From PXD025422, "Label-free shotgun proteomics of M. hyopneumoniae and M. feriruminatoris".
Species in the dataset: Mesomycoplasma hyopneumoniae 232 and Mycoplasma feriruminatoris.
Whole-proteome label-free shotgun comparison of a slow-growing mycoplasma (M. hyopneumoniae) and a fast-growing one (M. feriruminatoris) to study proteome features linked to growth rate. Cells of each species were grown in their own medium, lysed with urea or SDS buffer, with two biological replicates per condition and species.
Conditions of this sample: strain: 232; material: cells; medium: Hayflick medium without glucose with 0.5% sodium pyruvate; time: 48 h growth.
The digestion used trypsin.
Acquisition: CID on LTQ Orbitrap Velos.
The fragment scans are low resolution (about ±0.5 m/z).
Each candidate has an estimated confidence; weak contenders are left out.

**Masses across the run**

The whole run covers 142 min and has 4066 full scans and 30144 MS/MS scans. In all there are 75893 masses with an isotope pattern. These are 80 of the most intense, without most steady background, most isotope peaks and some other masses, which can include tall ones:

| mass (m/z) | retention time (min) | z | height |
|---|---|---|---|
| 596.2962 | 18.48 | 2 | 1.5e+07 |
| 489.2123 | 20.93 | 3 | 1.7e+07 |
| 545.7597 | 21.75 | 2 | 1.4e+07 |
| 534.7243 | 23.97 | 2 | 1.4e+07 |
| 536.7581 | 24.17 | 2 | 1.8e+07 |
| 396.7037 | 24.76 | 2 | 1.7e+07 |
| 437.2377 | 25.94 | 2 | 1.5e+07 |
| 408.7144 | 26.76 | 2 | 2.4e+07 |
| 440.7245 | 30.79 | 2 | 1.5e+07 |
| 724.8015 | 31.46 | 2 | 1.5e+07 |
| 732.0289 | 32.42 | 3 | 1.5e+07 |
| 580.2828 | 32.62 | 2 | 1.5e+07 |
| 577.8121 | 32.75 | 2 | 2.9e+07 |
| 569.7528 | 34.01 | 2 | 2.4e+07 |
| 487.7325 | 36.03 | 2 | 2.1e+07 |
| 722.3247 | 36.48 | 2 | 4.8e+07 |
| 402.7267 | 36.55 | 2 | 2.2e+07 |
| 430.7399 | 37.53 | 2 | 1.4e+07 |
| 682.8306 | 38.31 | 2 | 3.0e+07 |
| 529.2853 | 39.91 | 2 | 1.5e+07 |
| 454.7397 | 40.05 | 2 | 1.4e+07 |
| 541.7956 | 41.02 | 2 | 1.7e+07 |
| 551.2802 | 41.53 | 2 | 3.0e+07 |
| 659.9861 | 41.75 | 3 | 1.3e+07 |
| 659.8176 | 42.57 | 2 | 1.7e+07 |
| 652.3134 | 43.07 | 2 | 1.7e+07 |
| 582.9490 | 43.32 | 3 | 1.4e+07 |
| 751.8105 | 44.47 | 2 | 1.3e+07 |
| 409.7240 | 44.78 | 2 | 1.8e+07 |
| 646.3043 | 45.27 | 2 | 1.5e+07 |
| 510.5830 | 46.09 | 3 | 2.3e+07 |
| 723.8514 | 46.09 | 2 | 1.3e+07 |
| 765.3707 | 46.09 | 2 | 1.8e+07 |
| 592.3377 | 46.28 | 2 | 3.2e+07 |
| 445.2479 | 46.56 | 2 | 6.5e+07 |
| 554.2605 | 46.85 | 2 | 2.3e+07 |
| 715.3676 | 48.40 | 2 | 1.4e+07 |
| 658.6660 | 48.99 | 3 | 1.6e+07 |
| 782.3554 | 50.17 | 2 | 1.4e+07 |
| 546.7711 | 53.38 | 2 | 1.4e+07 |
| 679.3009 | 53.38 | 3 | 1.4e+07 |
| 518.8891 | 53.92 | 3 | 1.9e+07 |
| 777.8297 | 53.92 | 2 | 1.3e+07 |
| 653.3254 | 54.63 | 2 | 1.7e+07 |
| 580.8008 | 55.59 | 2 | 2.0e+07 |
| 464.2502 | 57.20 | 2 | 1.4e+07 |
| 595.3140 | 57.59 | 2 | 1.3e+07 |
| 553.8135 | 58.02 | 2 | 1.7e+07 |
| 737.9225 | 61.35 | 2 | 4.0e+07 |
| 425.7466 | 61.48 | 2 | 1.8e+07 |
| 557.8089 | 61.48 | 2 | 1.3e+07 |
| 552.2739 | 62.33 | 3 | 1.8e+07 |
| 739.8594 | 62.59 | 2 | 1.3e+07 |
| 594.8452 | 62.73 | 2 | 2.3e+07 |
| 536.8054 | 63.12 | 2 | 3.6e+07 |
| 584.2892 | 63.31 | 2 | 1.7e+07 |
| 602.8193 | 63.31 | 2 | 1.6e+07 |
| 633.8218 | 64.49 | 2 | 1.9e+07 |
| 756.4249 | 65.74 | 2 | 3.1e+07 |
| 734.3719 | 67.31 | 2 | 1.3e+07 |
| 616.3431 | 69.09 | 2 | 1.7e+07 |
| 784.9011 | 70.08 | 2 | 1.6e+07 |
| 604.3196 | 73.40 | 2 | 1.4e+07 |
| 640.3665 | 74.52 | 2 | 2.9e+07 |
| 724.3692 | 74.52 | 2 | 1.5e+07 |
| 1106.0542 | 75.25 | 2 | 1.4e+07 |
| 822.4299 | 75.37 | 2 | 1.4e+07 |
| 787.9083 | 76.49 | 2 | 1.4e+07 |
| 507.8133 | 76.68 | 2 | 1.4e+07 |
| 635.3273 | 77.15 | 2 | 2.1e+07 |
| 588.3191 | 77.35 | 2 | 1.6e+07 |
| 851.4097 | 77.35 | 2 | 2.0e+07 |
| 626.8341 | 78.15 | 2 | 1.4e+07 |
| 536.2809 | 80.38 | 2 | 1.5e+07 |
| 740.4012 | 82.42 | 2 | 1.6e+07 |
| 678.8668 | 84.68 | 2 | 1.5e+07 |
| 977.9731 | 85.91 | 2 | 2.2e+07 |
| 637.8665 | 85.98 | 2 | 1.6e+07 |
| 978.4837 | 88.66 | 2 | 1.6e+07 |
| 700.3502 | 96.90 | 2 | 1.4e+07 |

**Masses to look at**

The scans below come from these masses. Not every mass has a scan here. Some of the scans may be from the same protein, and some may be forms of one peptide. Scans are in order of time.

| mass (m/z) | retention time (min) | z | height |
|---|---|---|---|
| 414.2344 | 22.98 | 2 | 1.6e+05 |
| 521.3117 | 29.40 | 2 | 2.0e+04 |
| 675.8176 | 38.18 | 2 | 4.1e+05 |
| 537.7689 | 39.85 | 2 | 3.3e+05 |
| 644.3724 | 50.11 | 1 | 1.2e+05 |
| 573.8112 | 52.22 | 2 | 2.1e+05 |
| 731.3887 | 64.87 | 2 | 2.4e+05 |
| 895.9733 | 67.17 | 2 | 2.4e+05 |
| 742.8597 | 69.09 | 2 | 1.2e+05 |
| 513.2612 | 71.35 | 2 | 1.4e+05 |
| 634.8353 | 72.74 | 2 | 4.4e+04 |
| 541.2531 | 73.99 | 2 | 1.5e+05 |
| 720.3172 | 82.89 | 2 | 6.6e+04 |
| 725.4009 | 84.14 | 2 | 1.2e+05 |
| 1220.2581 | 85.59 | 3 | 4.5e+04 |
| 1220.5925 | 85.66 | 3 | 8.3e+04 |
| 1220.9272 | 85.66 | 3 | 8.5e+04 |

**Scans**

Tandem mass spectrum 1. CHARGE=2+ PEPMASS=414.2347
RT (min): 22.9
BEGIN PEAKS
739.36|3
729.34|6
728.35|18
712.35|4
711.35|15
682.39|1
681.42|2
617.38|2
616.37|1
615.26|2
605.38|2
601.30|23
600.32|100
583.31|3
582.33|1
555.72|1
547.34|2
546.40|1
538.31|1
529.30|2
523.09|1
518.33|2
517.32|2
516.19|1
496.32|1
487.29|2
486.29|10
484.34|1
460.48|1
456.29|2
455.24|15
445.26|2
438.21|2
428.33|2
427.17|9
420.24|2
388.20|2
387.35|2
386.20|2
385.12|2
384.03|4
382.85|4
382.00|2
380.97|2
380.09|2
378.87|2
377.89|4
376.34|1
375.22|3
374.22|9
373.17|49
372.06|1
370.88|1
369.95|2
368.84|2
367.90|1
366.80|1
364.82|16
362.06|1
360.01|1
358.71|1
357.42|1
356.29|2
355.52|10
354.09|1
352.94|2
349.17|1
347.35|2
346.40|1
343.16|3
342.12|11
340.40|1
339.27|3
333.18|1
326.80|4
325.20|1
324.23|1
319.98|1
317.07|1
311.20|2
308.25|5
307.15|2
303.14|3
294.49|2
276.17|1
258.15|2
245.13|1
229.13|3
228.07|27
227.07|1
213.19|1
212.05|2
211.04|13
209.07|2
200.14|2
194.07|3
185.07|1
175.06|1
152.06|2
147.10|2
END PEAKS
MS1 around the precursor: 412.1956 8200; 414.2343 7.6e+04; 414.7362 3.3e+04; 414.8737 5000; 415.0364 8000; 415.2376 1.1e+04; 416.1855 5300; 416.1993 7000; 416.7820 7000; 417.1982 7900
Ranked matches:
  VQNIPEK - confident, 99%
Protein: ABC3 transporter permease C-terminal domain-containing protein (mhp452, Q600K3, Mesomycoplasma hyopneumoniae)
Ion assignments: y3 at 373.17, y4 at 486.29, y5 at 600.32, y6 at 728.35, y6^2 at 364.82, b2 at 228.07, b3 at 342.12, b4 at 455.24, y5-17 at 583.31, y6-17 at 711.35, b2-17 at 211.04, y3 13C at 374.22, b4 13C at 456.29, y4 13C at 487.29, y5 13C at 601.30, y6-17 13C at 712.35, y6 13C at 729.34

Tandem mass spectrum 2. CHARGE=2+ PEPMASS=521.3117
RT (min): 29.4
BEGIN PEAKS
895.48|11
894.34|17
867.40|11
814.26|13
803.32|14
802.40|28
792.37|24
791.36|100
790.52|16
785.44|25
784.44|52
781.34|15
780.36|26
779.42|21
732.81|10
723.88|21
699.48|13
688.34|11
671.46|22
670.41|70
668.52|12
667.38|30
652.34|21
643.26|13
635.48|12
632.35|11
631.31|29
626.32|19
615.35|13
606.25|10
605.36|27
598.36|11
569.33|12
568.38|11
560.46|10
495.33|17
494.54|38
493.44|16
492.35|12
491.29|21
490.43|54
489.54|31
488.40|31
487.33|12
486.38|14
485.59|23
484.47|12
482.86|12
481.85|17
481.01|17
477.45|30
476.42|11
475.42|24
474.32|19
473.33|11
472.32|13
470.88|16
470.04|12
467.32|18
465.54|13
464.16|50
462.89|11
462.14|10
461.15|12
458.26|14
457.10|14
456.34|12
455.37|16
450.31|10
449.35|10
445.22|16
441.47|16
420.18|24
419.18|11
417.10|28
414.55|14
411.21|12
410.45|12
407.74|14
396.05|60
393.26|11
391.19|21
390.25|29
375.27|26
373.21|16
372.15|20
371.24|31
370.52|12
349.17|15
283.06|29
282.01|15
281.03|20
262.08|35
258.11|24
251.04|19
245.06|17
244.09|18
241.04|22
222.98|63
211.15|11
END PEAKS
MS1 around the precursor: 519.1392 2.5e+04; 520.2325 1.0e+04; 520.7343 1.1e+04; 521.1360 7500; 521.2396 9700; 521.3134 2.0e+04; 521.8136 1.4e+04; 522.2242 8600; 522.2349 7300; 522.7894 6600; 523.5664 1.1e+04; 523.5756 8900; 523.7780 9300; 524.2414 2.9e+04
Ranked matches:
  TRNPVVISR - fairly confident, 85%
Protein: ABC3 transporter permease C-terminal domain-containing protein (mhp452, Q600K3, Mesomycoplasma hyopneumoniae)
Ion assignments: y2 at 262.08, y3 at 375.27, y4 at 474.32, y6 at 670.41, y7 at 784.44, b2 at 258.11, b3 at 372.15, b5 at 568.38, b6 at 667.38, b7 at 780.36, b8 at 867.40, y2-18 at 244.09, b2-17 at 241.04, b6 13C at 668.52, y6 13C at 671.46, b7 13C at 781.34, y7 13C at 785.44

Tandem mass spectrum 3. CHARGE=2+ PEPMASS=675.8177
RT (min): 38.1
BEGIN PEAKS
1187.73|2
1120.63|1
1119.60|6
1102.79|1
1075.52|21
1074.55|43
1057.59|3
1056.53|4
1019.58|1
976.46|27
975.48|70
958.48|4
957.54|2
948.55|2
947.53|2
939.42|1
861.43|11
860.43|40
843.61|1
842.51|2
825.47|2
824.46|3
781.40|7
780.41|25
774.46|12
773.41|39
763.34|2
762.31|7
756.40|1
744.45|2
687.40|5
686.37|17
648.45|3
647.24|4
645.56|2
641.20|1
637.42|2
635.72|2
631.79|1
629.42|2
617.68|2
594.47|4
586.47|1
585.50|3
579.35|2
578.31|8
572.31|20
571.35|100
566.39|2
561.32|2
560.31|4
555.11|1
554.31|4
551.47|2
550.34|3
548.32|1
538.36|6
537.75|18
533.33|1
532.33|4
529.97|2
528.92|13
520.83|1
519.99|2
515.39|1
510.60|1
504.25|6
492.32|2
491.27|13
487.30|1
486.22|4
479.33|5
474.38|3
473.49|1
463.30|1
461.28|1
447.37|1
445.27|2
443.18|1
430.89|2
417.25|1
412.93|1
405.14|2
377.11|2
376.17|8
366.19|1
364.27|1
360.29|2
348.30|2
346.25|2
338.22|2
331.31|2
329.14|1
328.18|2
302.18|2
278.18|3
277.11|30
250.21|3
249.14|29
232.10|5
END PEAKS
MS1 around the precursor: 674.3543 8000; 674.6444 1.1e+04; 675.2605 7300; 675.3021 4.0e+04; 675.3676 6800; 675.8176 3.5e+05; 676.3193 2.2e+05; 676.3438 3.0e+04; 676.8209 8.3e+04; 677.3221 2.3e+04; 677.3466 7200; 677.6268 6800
Ranked matches:
  YLVDSSDPNQGR - confident, 99%
Protein: ABC3 transporter permease C-terminal domain-containing protein (mhp452, Q600K3, Mesomycoplasma hyopneumoniae)
Ion assignments: y2 at 232.10, y3 at 360.29, y4 at 474.38, y5 at 571.35, y6 at 686.37, y7 at 773.41, y8 at 860.43, y9 at 975.48, y10 at 1074.55, y10^2 at 537.75, y11 at 1187.73, y11^2 at 594.47, b2 at 277.11, b3 at 376.17, b4 at 491.27, b5 at 578.31, b7 at 780.41, b10 at 1119.60, y5-17 at 554.31, y9-18 at 957.54, y9-17 at 958.48, y10-18 at 1056.53, y10-18^2 at 528.92, b5-18 at 560.31, b7-18 at 762.31, a2 at 249.14, a5 at 550.34, b3 13C at 377.11, b4 13C at 492.32, y5-17 13C at 555.11, b5-18 13C at 561.32, y5 13C at 572.31, b5 13C at 579.35, y6 13C at 687.40, b7-18 13C at 763.34, y7 13C at 774.46, b7 13C at 781.40, y8 13C at 861.43, y9 13C at 976.46, y10 13C at 1075.52, b10 13C at 1120.63

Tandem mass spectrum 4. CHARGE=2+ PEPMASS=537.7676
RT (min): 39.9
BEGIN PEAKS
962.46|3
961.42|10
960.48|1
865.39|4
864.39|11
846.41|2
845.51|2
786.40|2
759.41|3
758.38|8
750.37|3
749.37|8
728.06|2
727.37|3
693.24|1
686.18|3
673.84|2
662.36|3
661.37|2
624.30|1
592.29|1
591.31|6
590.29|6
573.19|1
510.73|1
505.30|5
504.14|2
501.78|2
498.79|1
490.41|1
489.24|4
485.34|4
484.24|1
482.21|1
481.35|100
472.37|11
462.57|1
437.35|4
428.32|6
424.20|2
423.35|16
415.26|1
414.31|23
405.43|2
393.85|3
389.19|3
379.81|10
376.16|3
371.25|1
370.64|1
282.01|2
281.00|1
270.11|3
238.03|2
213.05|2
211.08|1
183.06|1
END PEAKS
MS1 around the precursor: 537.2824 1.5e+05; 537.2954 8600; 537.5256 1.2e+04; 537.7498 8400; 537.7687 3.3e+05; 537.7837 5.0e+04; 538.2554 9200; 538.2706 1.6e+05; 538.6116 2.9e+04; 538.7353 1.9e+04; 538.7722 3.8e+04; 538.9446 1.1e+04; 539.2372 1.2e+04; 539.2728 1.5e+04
Ranked matches:
  IPDSASDIEK - fairly confident, 95%
Protein: ABC3 transporter permease C-terminal domain-containing protein (mhp452, Q600K3, Mesomycoplasma hyopneumoniae)
Ion assignments: y3 at 389.19, y4 at 504.14, y6 at 662.36, y7 at 749.37, y8 at 864.39, y9 at 961.42, y9^2 at 481.35, b5 at 484.24, b7 at 686.18, y9-18^2 at 472.37, y7 13C at 750.37, y8 13C at 865.39, y9 13C at 962.46

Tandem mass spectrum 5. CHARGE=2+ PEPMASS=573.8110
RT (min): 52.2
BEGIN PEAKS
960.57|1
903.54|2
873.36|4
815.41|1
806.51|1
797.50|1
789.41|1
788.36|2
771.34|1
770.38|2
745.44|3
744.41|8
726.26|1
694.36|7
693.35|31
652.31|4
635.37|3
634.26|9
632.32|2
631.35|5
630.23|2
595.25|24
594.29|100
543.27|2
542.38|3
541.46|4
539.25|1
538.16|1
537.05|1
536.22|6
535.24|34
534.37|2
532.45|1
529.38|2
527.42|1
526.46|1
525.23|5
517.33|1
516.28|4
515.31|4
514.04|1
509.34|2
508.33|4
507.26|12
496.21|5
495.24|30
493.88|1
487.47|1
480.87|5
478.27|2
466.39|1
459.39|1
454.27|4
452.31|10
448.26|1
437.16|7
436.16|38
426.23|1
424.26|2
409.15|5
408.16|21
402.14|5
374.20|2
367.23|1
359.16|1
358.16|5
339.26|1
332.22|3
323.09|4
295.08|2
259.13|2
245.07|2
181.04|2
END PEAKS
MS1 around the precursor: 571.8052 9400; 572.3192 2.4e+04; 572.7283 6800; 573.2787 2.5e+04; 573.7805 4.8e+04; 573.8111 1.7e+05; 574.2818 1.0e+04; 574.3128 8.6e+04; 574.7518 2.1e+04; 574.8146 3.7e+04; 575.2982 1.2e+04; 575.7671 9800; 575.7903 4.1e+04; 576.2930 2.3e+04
Ranked matches:
  EGGPLVVYNAK - confident, 99%
Protein: ABC3 transporter permease C-terminal domain-containing protein (mhp452, Q600K3, Mesomycoplasma hyopneumoniae)
Ion assignments: y3 at 332.22, y4 at 495.24, y5 at 594.29, y6 at 693.35, y8^2 at 452.31, y9^2 at 480.87, b5 at 454.27, b7 at 652.31, y4-17 at 478.27, b4-18 at 323.09, b5-18 at 436.16, b6-18 at 535.24, b7-18 at 634.26, a6 at 525.23, b5-18 13C at 437.16, y4 13C at 496.21, b6-18 13C at 536.22, y5 13C at 595.25, b7-18 13C at 635.37, y6 13C at 694.36

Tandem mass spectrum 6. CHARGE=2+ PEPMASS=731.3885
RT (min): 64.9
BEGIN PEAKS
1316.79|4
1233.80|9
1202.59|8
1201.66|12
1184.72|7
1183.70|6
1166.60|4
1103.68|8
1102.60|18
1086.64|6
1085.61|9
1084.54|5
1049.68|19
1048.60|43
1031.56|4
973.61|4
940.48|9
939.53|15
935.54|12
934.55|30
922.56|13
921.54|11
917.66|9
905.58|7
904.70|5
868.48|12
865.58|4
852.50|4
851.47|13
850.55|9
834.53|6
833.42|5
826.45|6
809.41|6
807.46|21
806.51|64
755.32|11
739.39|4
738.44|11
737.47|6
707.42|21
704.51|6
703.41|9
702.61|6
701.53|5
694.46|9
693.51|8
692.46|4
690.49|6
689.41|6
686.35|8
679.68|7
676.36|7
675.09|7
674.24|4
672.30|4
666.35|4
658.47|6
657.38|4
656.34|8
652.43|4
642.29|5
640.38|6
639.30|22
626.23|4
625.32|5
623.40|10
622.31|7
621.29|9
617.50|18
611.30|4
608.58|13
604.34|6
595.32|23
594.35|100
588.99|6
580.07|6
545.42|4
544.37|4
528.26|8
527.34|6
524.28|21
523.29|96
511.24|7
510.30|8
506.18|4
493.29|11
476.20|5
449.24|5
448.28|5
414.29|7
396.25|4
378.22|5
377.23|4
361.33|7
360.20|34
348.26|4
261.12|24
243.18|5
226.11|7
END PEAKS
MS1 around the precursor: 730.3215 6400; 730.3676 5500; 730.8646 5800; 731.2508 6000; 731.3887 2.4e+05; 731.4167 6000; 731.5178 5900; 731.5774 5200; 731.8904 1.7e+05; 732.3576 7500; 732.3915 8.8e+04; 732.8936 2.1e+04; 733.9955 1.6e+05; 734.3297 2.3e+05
Ranked matches:
  LDGQNQVLAYVNK - confident, 99%
Protein: ABC3 transporter permease C-terminal domain-containing protein (mhp452, Q600K3, Mesomycoplasma hyopneumoniae)
Ion assignments: y2 at 261.12, y3 at 360.20, y4 at 523.29, y5 at 594.35, y6 at 707.42, y7 at 806.51, y8 at 934.55, y9 at 1048.60, y11 at 1233.80, y11^2 at 617.50, b4 at 414.29, b5 at 528.26, b6 at 656.34, b7 at 755.32, b8 at 868.48, b9 at 939.53, b10 at 1102.60, b11 at 1201.66, y2-18 at 243.18, y6-18 at 689.41, y9-17 at 1031.56, b4-18 at 396.25, b5-18 at 510.30, b6-17 at 639.30, b7-18 at 737.47, b7-17 at 738.44, b8-18 at 850.55, b8-17 at 851.47, b9-18 at 921.54, b9-17 at 922.56, b10-18 at 1084.54, b10-17 at 1085.61, b11-18 at 1183.70, y3 13C at 361.33, y4 13C at 524.28, y5 13C at 595.32, b6-17 13C at 640.38, b6 13C at 657.38, b7-17 13C at 739.39, y7 13C at 807.46, b8-17 13C at 852.50, y8 13C at 935.54, b9 13C at 940.48, y9 13C at 1049.68, b10-17 13C at 1086.64, b10 13C at 1103.68, b11 13C at 1202.59

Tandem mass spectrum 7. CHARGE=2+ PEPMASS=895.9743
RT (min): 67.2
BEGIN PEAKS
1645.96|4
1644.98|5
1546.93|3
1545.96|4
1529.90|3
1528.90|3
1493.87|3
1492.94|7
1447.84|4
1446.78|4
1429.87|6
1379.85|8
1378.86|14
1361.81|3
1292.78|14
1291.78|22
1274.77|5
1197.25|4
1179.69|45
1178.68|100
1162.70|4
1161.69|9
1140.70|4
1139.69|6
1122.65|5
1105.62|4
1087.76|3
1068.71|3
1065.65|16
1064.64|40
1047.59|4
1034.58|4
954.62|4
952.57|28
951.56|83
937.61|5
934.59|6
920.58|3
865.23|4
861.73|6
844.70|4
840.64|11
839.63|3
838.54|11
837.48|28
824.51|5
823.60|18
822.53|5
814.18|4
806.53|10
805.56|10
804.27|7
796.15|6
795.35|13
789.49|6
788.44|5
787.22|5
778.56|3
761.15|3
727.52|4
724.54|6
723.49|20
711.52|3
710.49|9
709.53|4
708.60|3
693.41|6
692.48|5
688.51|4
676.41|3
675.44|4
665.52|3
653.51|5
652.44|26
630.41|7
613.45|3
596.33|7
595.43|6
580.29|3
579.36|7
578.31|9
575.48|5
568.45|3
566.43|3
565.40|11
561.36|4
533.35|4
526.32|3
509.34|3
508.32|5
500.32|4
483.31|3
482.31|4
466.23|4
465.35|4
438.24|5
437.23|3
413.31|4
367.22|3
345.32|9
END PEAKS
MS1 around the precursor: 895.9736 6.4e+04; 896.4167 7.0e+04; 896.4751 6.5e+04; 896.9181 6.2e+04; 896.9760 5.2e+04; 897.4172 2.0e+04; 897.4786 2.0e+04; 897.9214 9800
Ranked matches:
  LANNSINLNNASGYVVK - confident, 99%
Protein: ABC3 transporter permease C-terminal domain-containing protein (mhp452, Q600K3, Mesomycoplasma hyopneumoniae)
Ion assignments: y3 at 345.32, y4 at 508.32, y5 at 565.40, y6 at 652.44, y7 at 723.49, y8 at 837.48, y9 at 951.56, y10 at 1064.64, y11 at 1178.68, y12 at 1291.78, y13 at 1378.86, y14 at 1492.94, b4 at 413.31, b5 at 500.32, b6 at 613.45, b7 at 727.52, b8 at 840.64, b9 at 954.62, b10 at 1068.71, b11 at 1139.69, b14 at 1446.78, b15 at 1545.96, b16 at 1644.98, y9-17 at 934.59, y10-17 at 1047.59, y11-17 at 1161.69, y12-17 at 1274.77, y13-17 at 1361.81, b5-18 at 482.31, b6-18 at 595.43, b6-17 at 596.33, b7-18 at 709.53, b7-17 at 710.49, b8-18 at 822.53, b8-17 at 823.60, b9-17 at 937.61, b11-17 at 1122.65, b15-17 at 1528.90, y5 13C at 566.43, y6 13C at 653.51, b7-17 13C at 711.52, y7 13C at 724.54, b8-17 13C at 824.51, y8 13C at 838.54, y9 13C at 952.57, y10 13C at 1065.65, b11 13C at 1140.70, y11-17 13C at 1162.70, y11 13C at 1179.69, y12 13C at 1292.78, y13 13C at 1379.85, b14 13C at 1447.84, y14 13C at 1493.87, b15-17 13C at 1529.90, b15 13C at 1546.93, b16 13C at 1645.96

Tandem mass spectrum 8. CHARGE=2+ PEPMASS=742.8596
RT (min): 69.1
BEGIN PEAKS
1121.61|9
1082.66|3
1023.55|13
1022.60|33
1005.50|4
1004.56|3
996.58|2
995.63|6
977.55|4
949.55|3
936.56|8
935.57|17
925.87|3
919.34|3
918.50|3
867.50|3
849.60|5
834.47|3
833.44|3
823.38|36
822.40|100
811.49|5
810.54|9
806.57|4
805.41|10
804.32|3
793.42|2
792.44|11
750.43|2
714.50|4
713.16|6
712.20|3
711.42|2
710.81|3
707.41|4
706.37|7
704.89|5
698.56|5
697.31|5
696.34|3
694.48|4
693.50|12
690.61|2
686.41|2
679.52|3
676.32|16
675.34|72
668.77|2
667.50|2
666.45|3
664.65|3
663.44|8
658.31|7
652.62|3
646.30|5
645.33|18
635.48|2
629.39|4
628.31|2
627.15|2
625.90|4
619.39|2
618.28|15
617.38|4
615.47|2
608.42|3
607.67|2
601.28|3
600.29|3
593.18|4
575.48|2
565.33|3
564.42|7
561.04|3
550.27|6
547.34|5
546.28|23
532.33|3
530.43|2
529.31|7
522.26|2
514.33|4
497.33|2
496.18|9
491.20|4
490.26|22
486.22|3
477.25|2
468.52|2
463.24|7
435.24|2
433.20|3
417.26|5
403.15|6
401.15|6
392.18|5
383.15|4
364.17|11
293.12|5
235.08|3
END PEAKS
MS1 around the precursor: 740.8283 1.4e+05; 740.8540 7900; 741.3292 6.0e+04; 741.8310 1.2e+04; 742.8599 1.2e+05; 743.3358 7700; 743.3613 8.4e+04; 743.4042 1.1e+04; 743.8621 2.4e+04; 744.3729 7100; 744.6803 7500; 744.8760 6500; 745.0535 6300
Ranked matches:
  AYEVSIFGQSNNR - confident, 99%
Protein: ABC3 transporter permease C-terminal domain-containing protein (mhp452, Q600K3, Mesomycoplasma hyopneumoniae)
Ion assignments: y3 at 403.15, y4 at 490.26, y5 at 618.28, y6 at 675.34, y7 at 822.40, y8 at 935.57, y9 at 1022.60, y10 at 1121.61, b2 at 235.08, b3 at 364.17, b4 at 463.24, b5 at 550.27, b6 at 663.44, b7 at 810.54, b8 at 867.50, y5-18 at 600.29, y6-17 at 658.31, y7-17 at 805.41, y8-17 at 918.50, y9-18 at 1004.56, y9-17 at 1005.50, b5-18 at 532.33, b6-18 at 645.33, b7-18 at 792.44, b9-18 at 977.55, a4 at 435.24, a5 at 522.26, y4 13C at 491.20, y5 13C at 619.39, b6-18 13C at 646.30, y6 13C at 676.32, b7-18 13C at 793.42, y7-17 13C at 806.57, b7 13C at 811.49, y7 13C at 823.38, y8 13C at 936.56, y9 13C at 1023.55

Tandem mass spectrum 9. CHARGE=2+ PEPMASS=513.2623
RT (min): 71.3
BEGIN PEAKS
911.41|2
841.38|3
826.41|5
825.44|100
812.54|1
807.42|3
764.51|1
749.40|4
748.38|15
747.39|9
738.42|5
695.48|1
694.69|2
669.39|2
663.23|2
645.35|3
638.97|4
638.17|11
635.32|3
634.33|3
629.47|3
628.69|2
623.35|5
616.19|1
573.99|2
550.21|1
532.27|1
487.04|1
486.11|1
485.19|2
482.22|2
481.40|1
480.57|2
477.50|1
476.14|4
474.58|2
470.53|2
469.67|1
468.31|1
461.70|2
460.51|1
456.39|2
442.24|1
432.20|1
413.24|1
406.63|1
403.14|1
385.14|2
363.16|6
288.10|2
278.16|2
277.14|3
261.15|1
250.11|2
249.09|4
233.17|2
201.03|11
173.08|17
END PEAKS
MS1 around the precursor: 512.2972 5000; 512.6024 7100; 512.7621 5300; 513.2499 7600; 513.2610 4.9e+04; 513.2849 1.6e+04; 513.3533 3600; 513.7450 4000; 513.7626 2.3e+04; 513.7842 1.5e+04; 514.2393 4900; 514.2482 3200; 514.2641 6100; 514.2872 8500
Ranked matches:
  SISDFLSEK - confident, 99%
Protein: ABC3 transporter permease C-terminal domain-containing protein (mhp452, Q600K3, Mesomycoplasma hyopneumoniae)
Ion assignments: y3 at 363.16, y4 at 476.14, y5 at 623.35, y6 at 738.42, y7 at 825.44, b2 at 201.03, y7-18 at 807.42, b6-18 at 645.35, a2 at 173.08, a6 at 635.32, y7 13C at 826.41

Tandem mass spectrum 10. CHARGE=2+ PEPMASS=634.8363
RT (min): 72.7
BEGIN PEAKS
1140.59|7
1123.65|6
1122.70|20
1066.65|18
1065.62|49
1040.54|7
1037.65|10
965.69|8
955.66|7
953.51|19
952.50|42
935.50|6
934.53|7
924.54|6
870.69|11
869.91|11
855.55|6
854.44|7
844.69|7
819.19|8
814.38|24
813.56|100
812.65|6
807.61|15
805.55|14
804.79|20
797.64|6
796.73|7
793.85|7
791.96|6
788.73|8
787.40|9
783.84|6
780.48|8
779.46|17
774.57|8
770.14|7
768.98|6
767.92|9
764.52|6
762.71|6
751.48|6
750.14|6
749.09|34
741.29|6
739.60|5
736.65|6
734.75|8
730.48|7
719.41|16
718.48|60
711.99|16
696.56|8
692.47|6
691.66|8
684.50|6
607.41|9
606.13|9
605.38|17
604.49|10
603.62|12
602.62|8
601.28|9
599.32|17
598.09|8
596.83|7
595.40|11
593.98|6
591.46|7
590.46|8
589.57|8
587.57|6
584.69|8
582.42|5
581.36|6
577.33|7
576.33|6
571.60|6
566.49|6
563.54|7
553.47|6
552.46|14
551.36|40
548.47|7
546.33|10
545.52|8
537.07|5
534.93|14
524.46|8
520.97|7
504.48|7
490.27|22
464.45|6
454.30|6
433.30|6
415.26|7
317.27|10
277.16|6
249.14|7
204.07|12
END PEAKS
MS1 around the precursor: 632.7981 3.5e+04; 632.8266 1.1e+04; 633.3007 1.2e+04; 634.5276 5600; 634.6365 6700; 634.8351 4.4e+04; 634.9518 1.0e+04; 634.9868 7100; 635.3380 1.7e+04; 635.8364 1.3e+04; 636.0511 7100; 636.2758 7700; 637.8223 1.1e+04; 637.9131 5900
Ranked matches:
  FRADIDSFIGK - confident, 99%
Protein: ABC3 transporter permease C-terminal domain-containing protein (mhp452, Q600K3, Mesomycoplasma hyopneumoniae)
Ion assignments: y2 at 204.07, y3 at 317.27, y4 at 464.45, y5 at 551.36, y7 at 779.46, y9 at 965.69, b4 at 490.27, b6 at 718.48, b8 at 952.50, b9 at 1065.62, b10 at 1122.70, b7-18 at 787.40, b8-18 at 934.53, a9 at 1037.65, y5 13C at 552.46, b6 13C at 719.41, y7 13C at 780.48, b8 13C at 953.51, b9 13C at 1066.65, b10 13C at 1123.65

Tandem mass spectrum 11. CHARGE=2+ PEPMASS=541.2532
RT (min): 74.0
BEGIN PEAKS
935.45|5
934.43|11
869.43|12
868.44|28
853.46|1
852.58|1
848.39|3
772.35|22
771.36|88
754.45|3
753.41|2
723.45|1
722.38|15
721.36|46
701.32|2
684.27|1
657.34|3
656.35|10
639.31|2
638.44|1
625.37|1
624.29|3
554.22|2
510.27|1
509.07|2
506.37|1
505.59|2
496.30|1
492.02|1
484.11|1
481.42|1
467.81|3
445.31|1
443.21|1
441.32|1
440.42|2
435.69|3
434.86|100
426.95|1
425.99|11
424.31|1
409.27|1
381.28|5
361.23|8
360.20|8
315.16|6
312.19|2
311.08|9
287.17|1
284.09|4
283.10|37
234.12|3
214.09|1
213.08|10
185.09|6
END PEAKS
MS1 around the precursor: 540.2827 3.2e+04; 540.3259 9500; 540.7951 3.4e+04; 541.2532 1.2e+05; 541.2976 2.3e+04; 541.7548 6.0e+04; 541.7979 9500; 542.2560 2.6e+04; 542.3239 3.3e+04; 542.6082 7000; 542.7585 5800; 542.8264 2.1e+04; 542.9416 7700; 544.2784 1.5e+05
Ranked matches:
  FYDQFFSK - confident, 99%
Protein: ABC3 transporter permease C-terminal domain-containing protein (mhp452, Q600K3, Mesomycoplasma hyopneumoniae)
Ion assignments: y2 at 234.12, y3 at 381.28, y5 at 656.35, y6 at 771.36, y7 at 934.43, y7^2 at 467.81, b2 at 311.08, b3 at 425.99, b4 at 554.22, b5 at 701.32, b6 at 848.39, y5-17 at 639.31, y6-18 at 753.41, y6-17 at 754.45, a2 at 283.10, b3 13C at 426.95, y5 13C at 657.34, y6 13C at 772.35

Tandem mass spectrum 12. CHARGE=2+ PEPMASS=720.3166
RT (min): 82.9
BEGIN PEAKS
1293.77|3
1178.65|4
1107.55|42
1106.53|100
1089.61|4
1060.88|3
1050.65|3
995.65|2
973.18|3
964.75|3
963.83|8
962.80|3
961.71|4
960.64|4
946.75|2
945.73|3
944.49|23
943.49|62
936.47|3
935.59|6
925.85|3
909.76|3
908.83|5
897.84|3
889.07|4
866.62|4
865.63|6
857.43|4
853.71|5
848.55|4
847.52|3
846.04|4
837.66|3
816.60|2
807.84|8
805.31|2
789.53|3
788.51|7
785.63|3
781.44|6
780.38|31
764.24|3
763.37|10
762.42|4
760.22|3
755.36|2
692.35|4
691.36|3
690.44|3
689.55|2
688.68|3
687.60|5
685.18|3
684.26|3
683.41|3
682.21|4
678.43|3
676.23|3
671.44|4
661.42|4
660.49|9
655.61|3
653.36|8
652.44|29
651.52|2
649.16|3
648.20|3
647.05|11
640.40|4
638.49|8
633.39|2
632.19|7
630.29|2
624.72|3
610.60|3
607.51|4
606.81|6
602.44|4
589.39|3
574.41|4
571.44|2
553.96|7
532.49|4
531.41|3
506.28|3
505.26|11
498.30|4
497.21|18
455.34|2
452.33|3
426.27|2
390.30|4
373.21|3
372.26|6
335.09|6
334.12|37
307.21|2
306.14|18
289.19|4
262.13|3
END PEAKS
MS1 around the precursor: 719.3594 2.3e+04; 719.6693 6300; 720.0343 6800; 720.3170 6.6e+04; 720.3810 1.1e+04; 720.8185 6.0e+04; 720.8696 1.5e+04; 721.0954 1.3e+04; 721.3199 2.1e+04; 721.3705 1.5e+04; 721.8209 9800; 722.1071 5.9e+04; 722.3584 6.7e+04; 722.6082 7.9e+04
Ranked matches:
  FWYYQFDQDK - confident, 99%
Protein: ABC3 transporter permease C-terminal domain-containing protein (mhp452, Q600K3, Mesomycoplasma hyopneumoniae)
Ion assignments: y2 at 262.13, y3 at 390.30, y4 at 505.26, y5 at 652.44, y6 at 780.38, y7 at 943.49, y8 at 1106.53, y9^2 at 647.05, b2 at 334.12, b3 at 497.21, b4 at 660.49, b5 at 788.51, b6 at 935.59, b8 at 1178.65, y3-18 at 372.26, y6-18 at 762.42, y6-17 at 763.37, a2 at 306.14, b3 13C at 498.30, y4 13C at 506.28, y5 13C at 653.36, b4 13C at 661.42, y6-17 13C at 764.24, y6 13C at 781.44, b5 13C at 789.53, b6 13C at 936.47, y7 13C at 944.49, y8 13C at 1107.55

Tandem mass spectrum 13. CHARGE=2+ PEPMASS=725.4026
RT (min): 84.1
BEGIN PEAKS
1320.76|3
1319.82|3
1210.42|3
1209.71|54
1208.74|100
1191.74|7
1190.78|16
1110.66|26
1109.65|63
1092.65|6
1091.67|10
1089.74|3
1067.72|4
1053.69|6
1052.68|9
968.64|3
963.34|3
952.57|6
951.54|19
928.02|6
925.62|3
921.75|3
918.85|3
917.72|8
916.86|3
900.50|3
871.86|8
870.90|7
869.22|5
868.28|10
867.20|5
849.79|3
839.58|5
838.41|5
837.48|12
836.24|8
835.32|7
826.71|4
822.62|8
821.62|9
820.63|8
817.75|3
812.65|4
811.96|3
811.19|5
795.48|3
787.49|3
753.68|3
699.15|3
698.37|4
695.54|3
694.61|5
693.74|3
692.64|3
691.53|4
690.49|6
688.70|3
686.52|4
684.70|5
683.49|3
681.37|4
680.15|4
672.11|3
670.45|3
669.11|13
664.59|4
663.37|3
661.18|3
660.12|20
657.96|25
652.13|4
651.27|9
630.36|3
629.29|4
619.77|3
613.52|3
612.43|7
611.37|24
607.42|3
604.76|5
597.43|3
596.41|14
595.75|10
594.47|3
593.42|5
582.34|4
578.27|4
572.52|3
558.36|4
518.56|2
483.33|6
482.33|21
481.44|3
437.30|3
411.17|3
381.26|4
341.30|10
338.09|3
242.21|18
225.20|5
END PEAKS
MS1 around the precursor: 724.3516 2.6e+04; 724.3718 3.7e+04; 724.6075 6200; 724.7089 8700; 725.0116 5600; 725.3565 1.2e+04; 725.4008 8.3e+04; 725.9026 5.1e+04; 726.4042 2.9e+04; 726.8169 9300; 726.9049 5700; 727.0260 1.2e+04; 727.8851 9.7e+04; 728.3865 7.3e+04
Ranked matches:
  IQVGTNIIETFSK - confident, 99%
Protein: ABC3 transporter permease C-terminal domain-containing protein (mhp452, Q600K3, Mesomycoplasma hyopneumoniae)
Ion assignments: y5 at 611.37, y7 at 837.48, y8 at 951.54, y9 at 1052.68, y10 at 1109.65, y11 at 1208.74, y12^2 at 669.11, b2 at 242.21, b3 at 341.30, b8 at 839.58, b9 at 968.64, y5-18 at 593.42, y10-18 at 1091.67, y11-18 at 1190.78, y12-18^2 at 660.12, b2-17 at 225.20, b6-17 at 596.41, b8-18 at 821.62, y4 or b5-17 at 482.33, b6-17 13C at 597.43, y5 13C at 612.43, y7 13C at 838.41, y8 13C at 952.57, y9 13C at 1053.69, y10 13C at 1110.66, y11 13C at 1209.71

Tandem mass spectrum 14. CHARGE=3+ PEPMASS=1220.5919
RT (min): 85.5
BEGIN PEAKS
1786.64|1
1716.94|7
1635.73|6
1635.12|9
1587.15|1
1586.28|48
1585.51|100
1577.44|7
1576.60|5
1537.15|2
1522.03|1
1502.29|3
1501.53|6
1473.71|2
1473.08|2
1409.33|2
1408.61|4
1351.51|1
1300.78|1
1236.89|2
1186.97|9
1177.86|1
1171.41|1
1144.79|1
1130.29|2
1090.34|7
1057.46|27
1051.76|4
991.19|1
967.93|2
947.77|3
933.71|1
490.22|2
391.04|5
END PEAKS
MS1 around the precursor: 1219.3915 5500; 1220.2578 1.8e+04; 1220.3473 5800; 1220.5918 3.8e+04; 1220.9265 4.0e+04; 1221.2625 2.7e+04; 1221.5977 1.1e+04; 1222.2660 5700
Ranked matches:
  NLYVPAGENTEVNYN(+0.98)SPNYFRPGNPSVFGINSK - doubtful, 25%
  NLYVPAGENTEVNYNSPNYFRPGNPSVFGIN(+0.98)SK - doubtful, 20%
  NLYVPAGENTEVNYNSPNYFRPGN(+0.98)PSVFGINSK - doubtful, 15%
  NLYVPAGENTEVNYNSPN(+0.98)YFRPGNPSVFGINSK - doubtful, 15%
The doubt is over which residue is modified.
Protein: ABC3 transporter permease C-terminal domain-containing protein (mhp452, Q600K3, Mesomycoplasma hyopneumoniae), if the peptide is right
Ion assignments, taking the likeliest candidate: y17^2 at 947.77, y21^2 at 1186.97, y25^2 at 1408.61, y26^2 at 1473.08, y27^2 at 1501.53, y29^2 at 1585.51, y29^3 at 1057.46, y30^2 at 1635.12, y31^2 at 1716.94, b3 at 391.04, b4 at 490.22, y29-18^2 at 1576.60

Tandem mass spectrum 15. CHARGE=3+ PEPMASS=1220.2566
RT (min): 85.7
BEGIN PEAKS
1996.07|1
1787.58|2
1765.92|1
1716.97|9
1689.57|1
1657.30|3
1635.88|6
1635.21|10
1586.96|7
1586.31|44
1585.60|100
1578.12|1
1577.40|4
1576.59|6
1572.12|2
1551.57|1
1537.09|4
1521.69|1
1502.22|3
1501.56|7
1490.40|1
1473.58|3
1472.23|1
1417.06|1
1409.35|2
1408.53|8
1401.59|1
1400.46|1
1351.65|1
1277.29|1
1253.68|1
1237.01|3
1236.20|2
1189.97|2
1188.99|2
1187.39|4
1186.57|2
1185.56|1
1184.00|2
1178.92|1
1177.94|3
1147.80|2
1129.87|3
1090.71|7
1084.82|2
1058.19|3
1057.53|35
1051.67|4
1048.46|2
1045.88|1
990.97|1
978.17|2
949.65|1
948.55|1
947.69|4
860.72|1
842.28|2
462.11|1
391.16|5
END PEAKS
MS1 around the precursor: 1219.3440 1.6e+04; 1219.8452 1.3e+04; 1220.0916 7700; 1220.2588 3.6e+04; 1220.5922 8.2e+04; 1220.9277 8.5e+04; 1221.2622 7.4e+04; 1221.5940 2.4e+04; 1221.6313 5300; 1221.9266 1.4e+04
Ranked matches:
  NLYVPAGENTEVNYNSPNYFRPGNPSVFGINSK - fairly confident, 90%
Protein: ABC3 transporter permease C-terminal domain-containing protein (mhp452, Q600K3, Mesomycoplasma hyopneumoniae)
Ion assignments: y17^2 at 947.69, y19^2 at 1048.46, y20^2 at 1129.87, y25^2 at 1408.53, y28^2 at 1537.09, y29^2 at 1585.60, y29^3 at 1057.53, y30^2 at 1635.21, b3 at 391.16

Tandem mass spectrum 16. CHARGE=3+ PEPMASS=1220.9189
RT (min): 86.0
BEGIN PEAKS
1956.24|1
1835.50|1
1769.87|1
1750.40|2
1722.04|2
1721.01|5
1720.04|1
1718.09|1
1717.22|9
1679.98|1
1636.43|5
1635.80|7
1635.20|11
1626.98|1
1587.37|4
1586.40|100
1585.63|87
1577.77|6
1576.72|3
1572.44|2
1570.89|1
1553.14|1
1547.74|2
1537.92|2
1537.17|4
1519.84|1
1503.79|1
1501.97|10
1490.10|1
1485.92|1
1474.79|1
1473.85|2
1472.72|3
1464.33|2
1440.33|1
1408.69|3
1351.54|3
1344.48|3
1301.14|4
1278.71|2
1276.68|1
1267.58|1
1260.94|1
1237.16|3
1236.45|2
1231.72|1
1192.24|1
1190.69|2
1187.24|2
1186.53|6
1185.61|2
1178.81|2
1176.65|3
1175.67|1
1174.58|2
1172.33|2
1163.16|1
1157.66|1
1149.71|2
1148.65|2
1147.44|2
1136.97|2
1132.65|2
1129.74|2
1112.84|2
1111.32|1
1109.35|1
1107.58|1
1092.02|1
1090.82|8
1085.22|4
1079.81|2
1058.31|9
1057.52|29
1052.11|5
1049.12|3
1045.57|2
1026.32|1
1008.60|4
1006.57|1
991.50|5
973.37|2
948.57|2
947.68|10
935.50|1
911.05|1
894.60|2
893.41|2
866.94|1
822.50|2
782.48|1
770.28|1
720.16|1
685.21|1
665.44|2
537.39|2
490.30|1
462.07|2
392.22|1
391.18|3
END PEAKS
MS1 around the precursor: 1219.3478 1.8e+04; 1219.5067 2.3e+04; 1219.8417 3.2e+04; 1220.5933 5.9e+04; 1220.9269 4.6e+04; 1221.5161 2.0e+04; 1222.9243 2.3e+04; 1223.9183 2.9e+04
Ranked matches:
  NLYVPAGENTEVNYN(+0.98)SPNYFRPGNPSVFGINSK picked at isotope +1 - tentative, 50%
  NLYVPAGENTEVNYNSPNYFRPGN(+0.98)PSVFGINSK picked at isotope +1 - doubtful, 25%
Protein: ABC3 transporter permease C-terminal domain-containing protein (mhp452, Q600K3, Mesomycoplasma hyopneumoniae), if the peptide is right
Ion assignments, taking the likeliest candidate: y17^2 at 947.68, y18^2 at 991.50, y21^2 at 1187.24, y23^2 at 1301.14, y24^2 at 1351.54, y25^2 at 1408.69, y27^2 at 1501.97, y28^2 at 1537.17, y29^2 at 1585.63, y29^3 at 1057.52, y30^2 at 1635.20, y30^3 at 1090.82, y31^2 at 1717.22, b3 at 391.18, y26-18^2 at 1464.33, y29-18^2 at 1576.72

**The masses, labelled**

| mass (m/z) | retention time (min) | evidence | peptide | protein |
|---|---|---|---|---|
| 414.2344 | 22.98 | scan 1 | VQNIPEK | mhp452 |
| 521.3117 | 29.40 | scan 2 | TRNPVVISR | mhp452 |
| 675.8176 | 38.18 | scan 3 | YLVDSSDPNQGR | mhp452 |
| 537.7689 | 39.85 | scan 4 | IPDSASDIEK | mhp452 |
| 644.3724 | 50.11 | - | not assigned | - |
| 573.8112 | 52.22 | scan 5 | EGGPLVVYNAK | mhp452 |
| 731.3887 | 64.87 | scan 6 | LDGQNQVLAYVNK | mhp452 |
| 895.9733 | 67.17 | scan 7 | LANNSINLNNASGYVVK | mhp452 |
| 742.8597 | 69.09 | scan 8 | AYEVSIFGQSNNR | mhp452 |
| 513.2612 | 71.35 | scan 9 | SISDFLSEK | mhp452 |
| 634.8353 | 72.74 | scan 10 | FRADIDSFIGK | mhp452 |
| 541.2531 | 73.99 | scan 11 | FYDQFFSK | mhp452 |
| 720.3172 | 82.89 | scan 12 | FWYYQFDQDK | mhp452 |
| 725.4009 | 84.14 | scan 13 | IQVGTNIIETFSK | mhp452 |
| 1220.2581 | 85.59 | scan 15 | NLYVPAGENTEVNYNSPNYFRPGNPSVFGINSK | mhp452 |
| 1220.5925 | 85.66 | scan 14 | NLYVPAGENTEVNYN(+0.98)SPNYFRPGNPSVFGINSK (only a guess) | mhp452, if the peptide is right |
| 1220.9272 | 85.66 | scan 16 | NLYVPAGENTEVNYN(+0.98)SPNYFRPGNPSVFGINSK picked at isotope +1 (only a guess) | mhp452, if the peptide is right |

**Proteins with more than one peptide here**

- Scans 1, 2, 3, 4, 5, 6, 7, 8, 9, 10, 11, 12, 13 and 15: 14 peptides of ABC3 transporter permease C-terminal domain-containing protein (mhp452, Q600K3, Mesomycoplasma hyopneumoniae). These scans cover residues 1586-1594, 1609-1616, 1622-1638, 1656-1665, 1706-1718, 1750-1760, 1787-1799, 2016-2026, 2031-2063, 2071-2079, 2124-2130, 2140-2161 and 2166-2178 of its 2651 residues. Scans 14 and 16 may belong here too.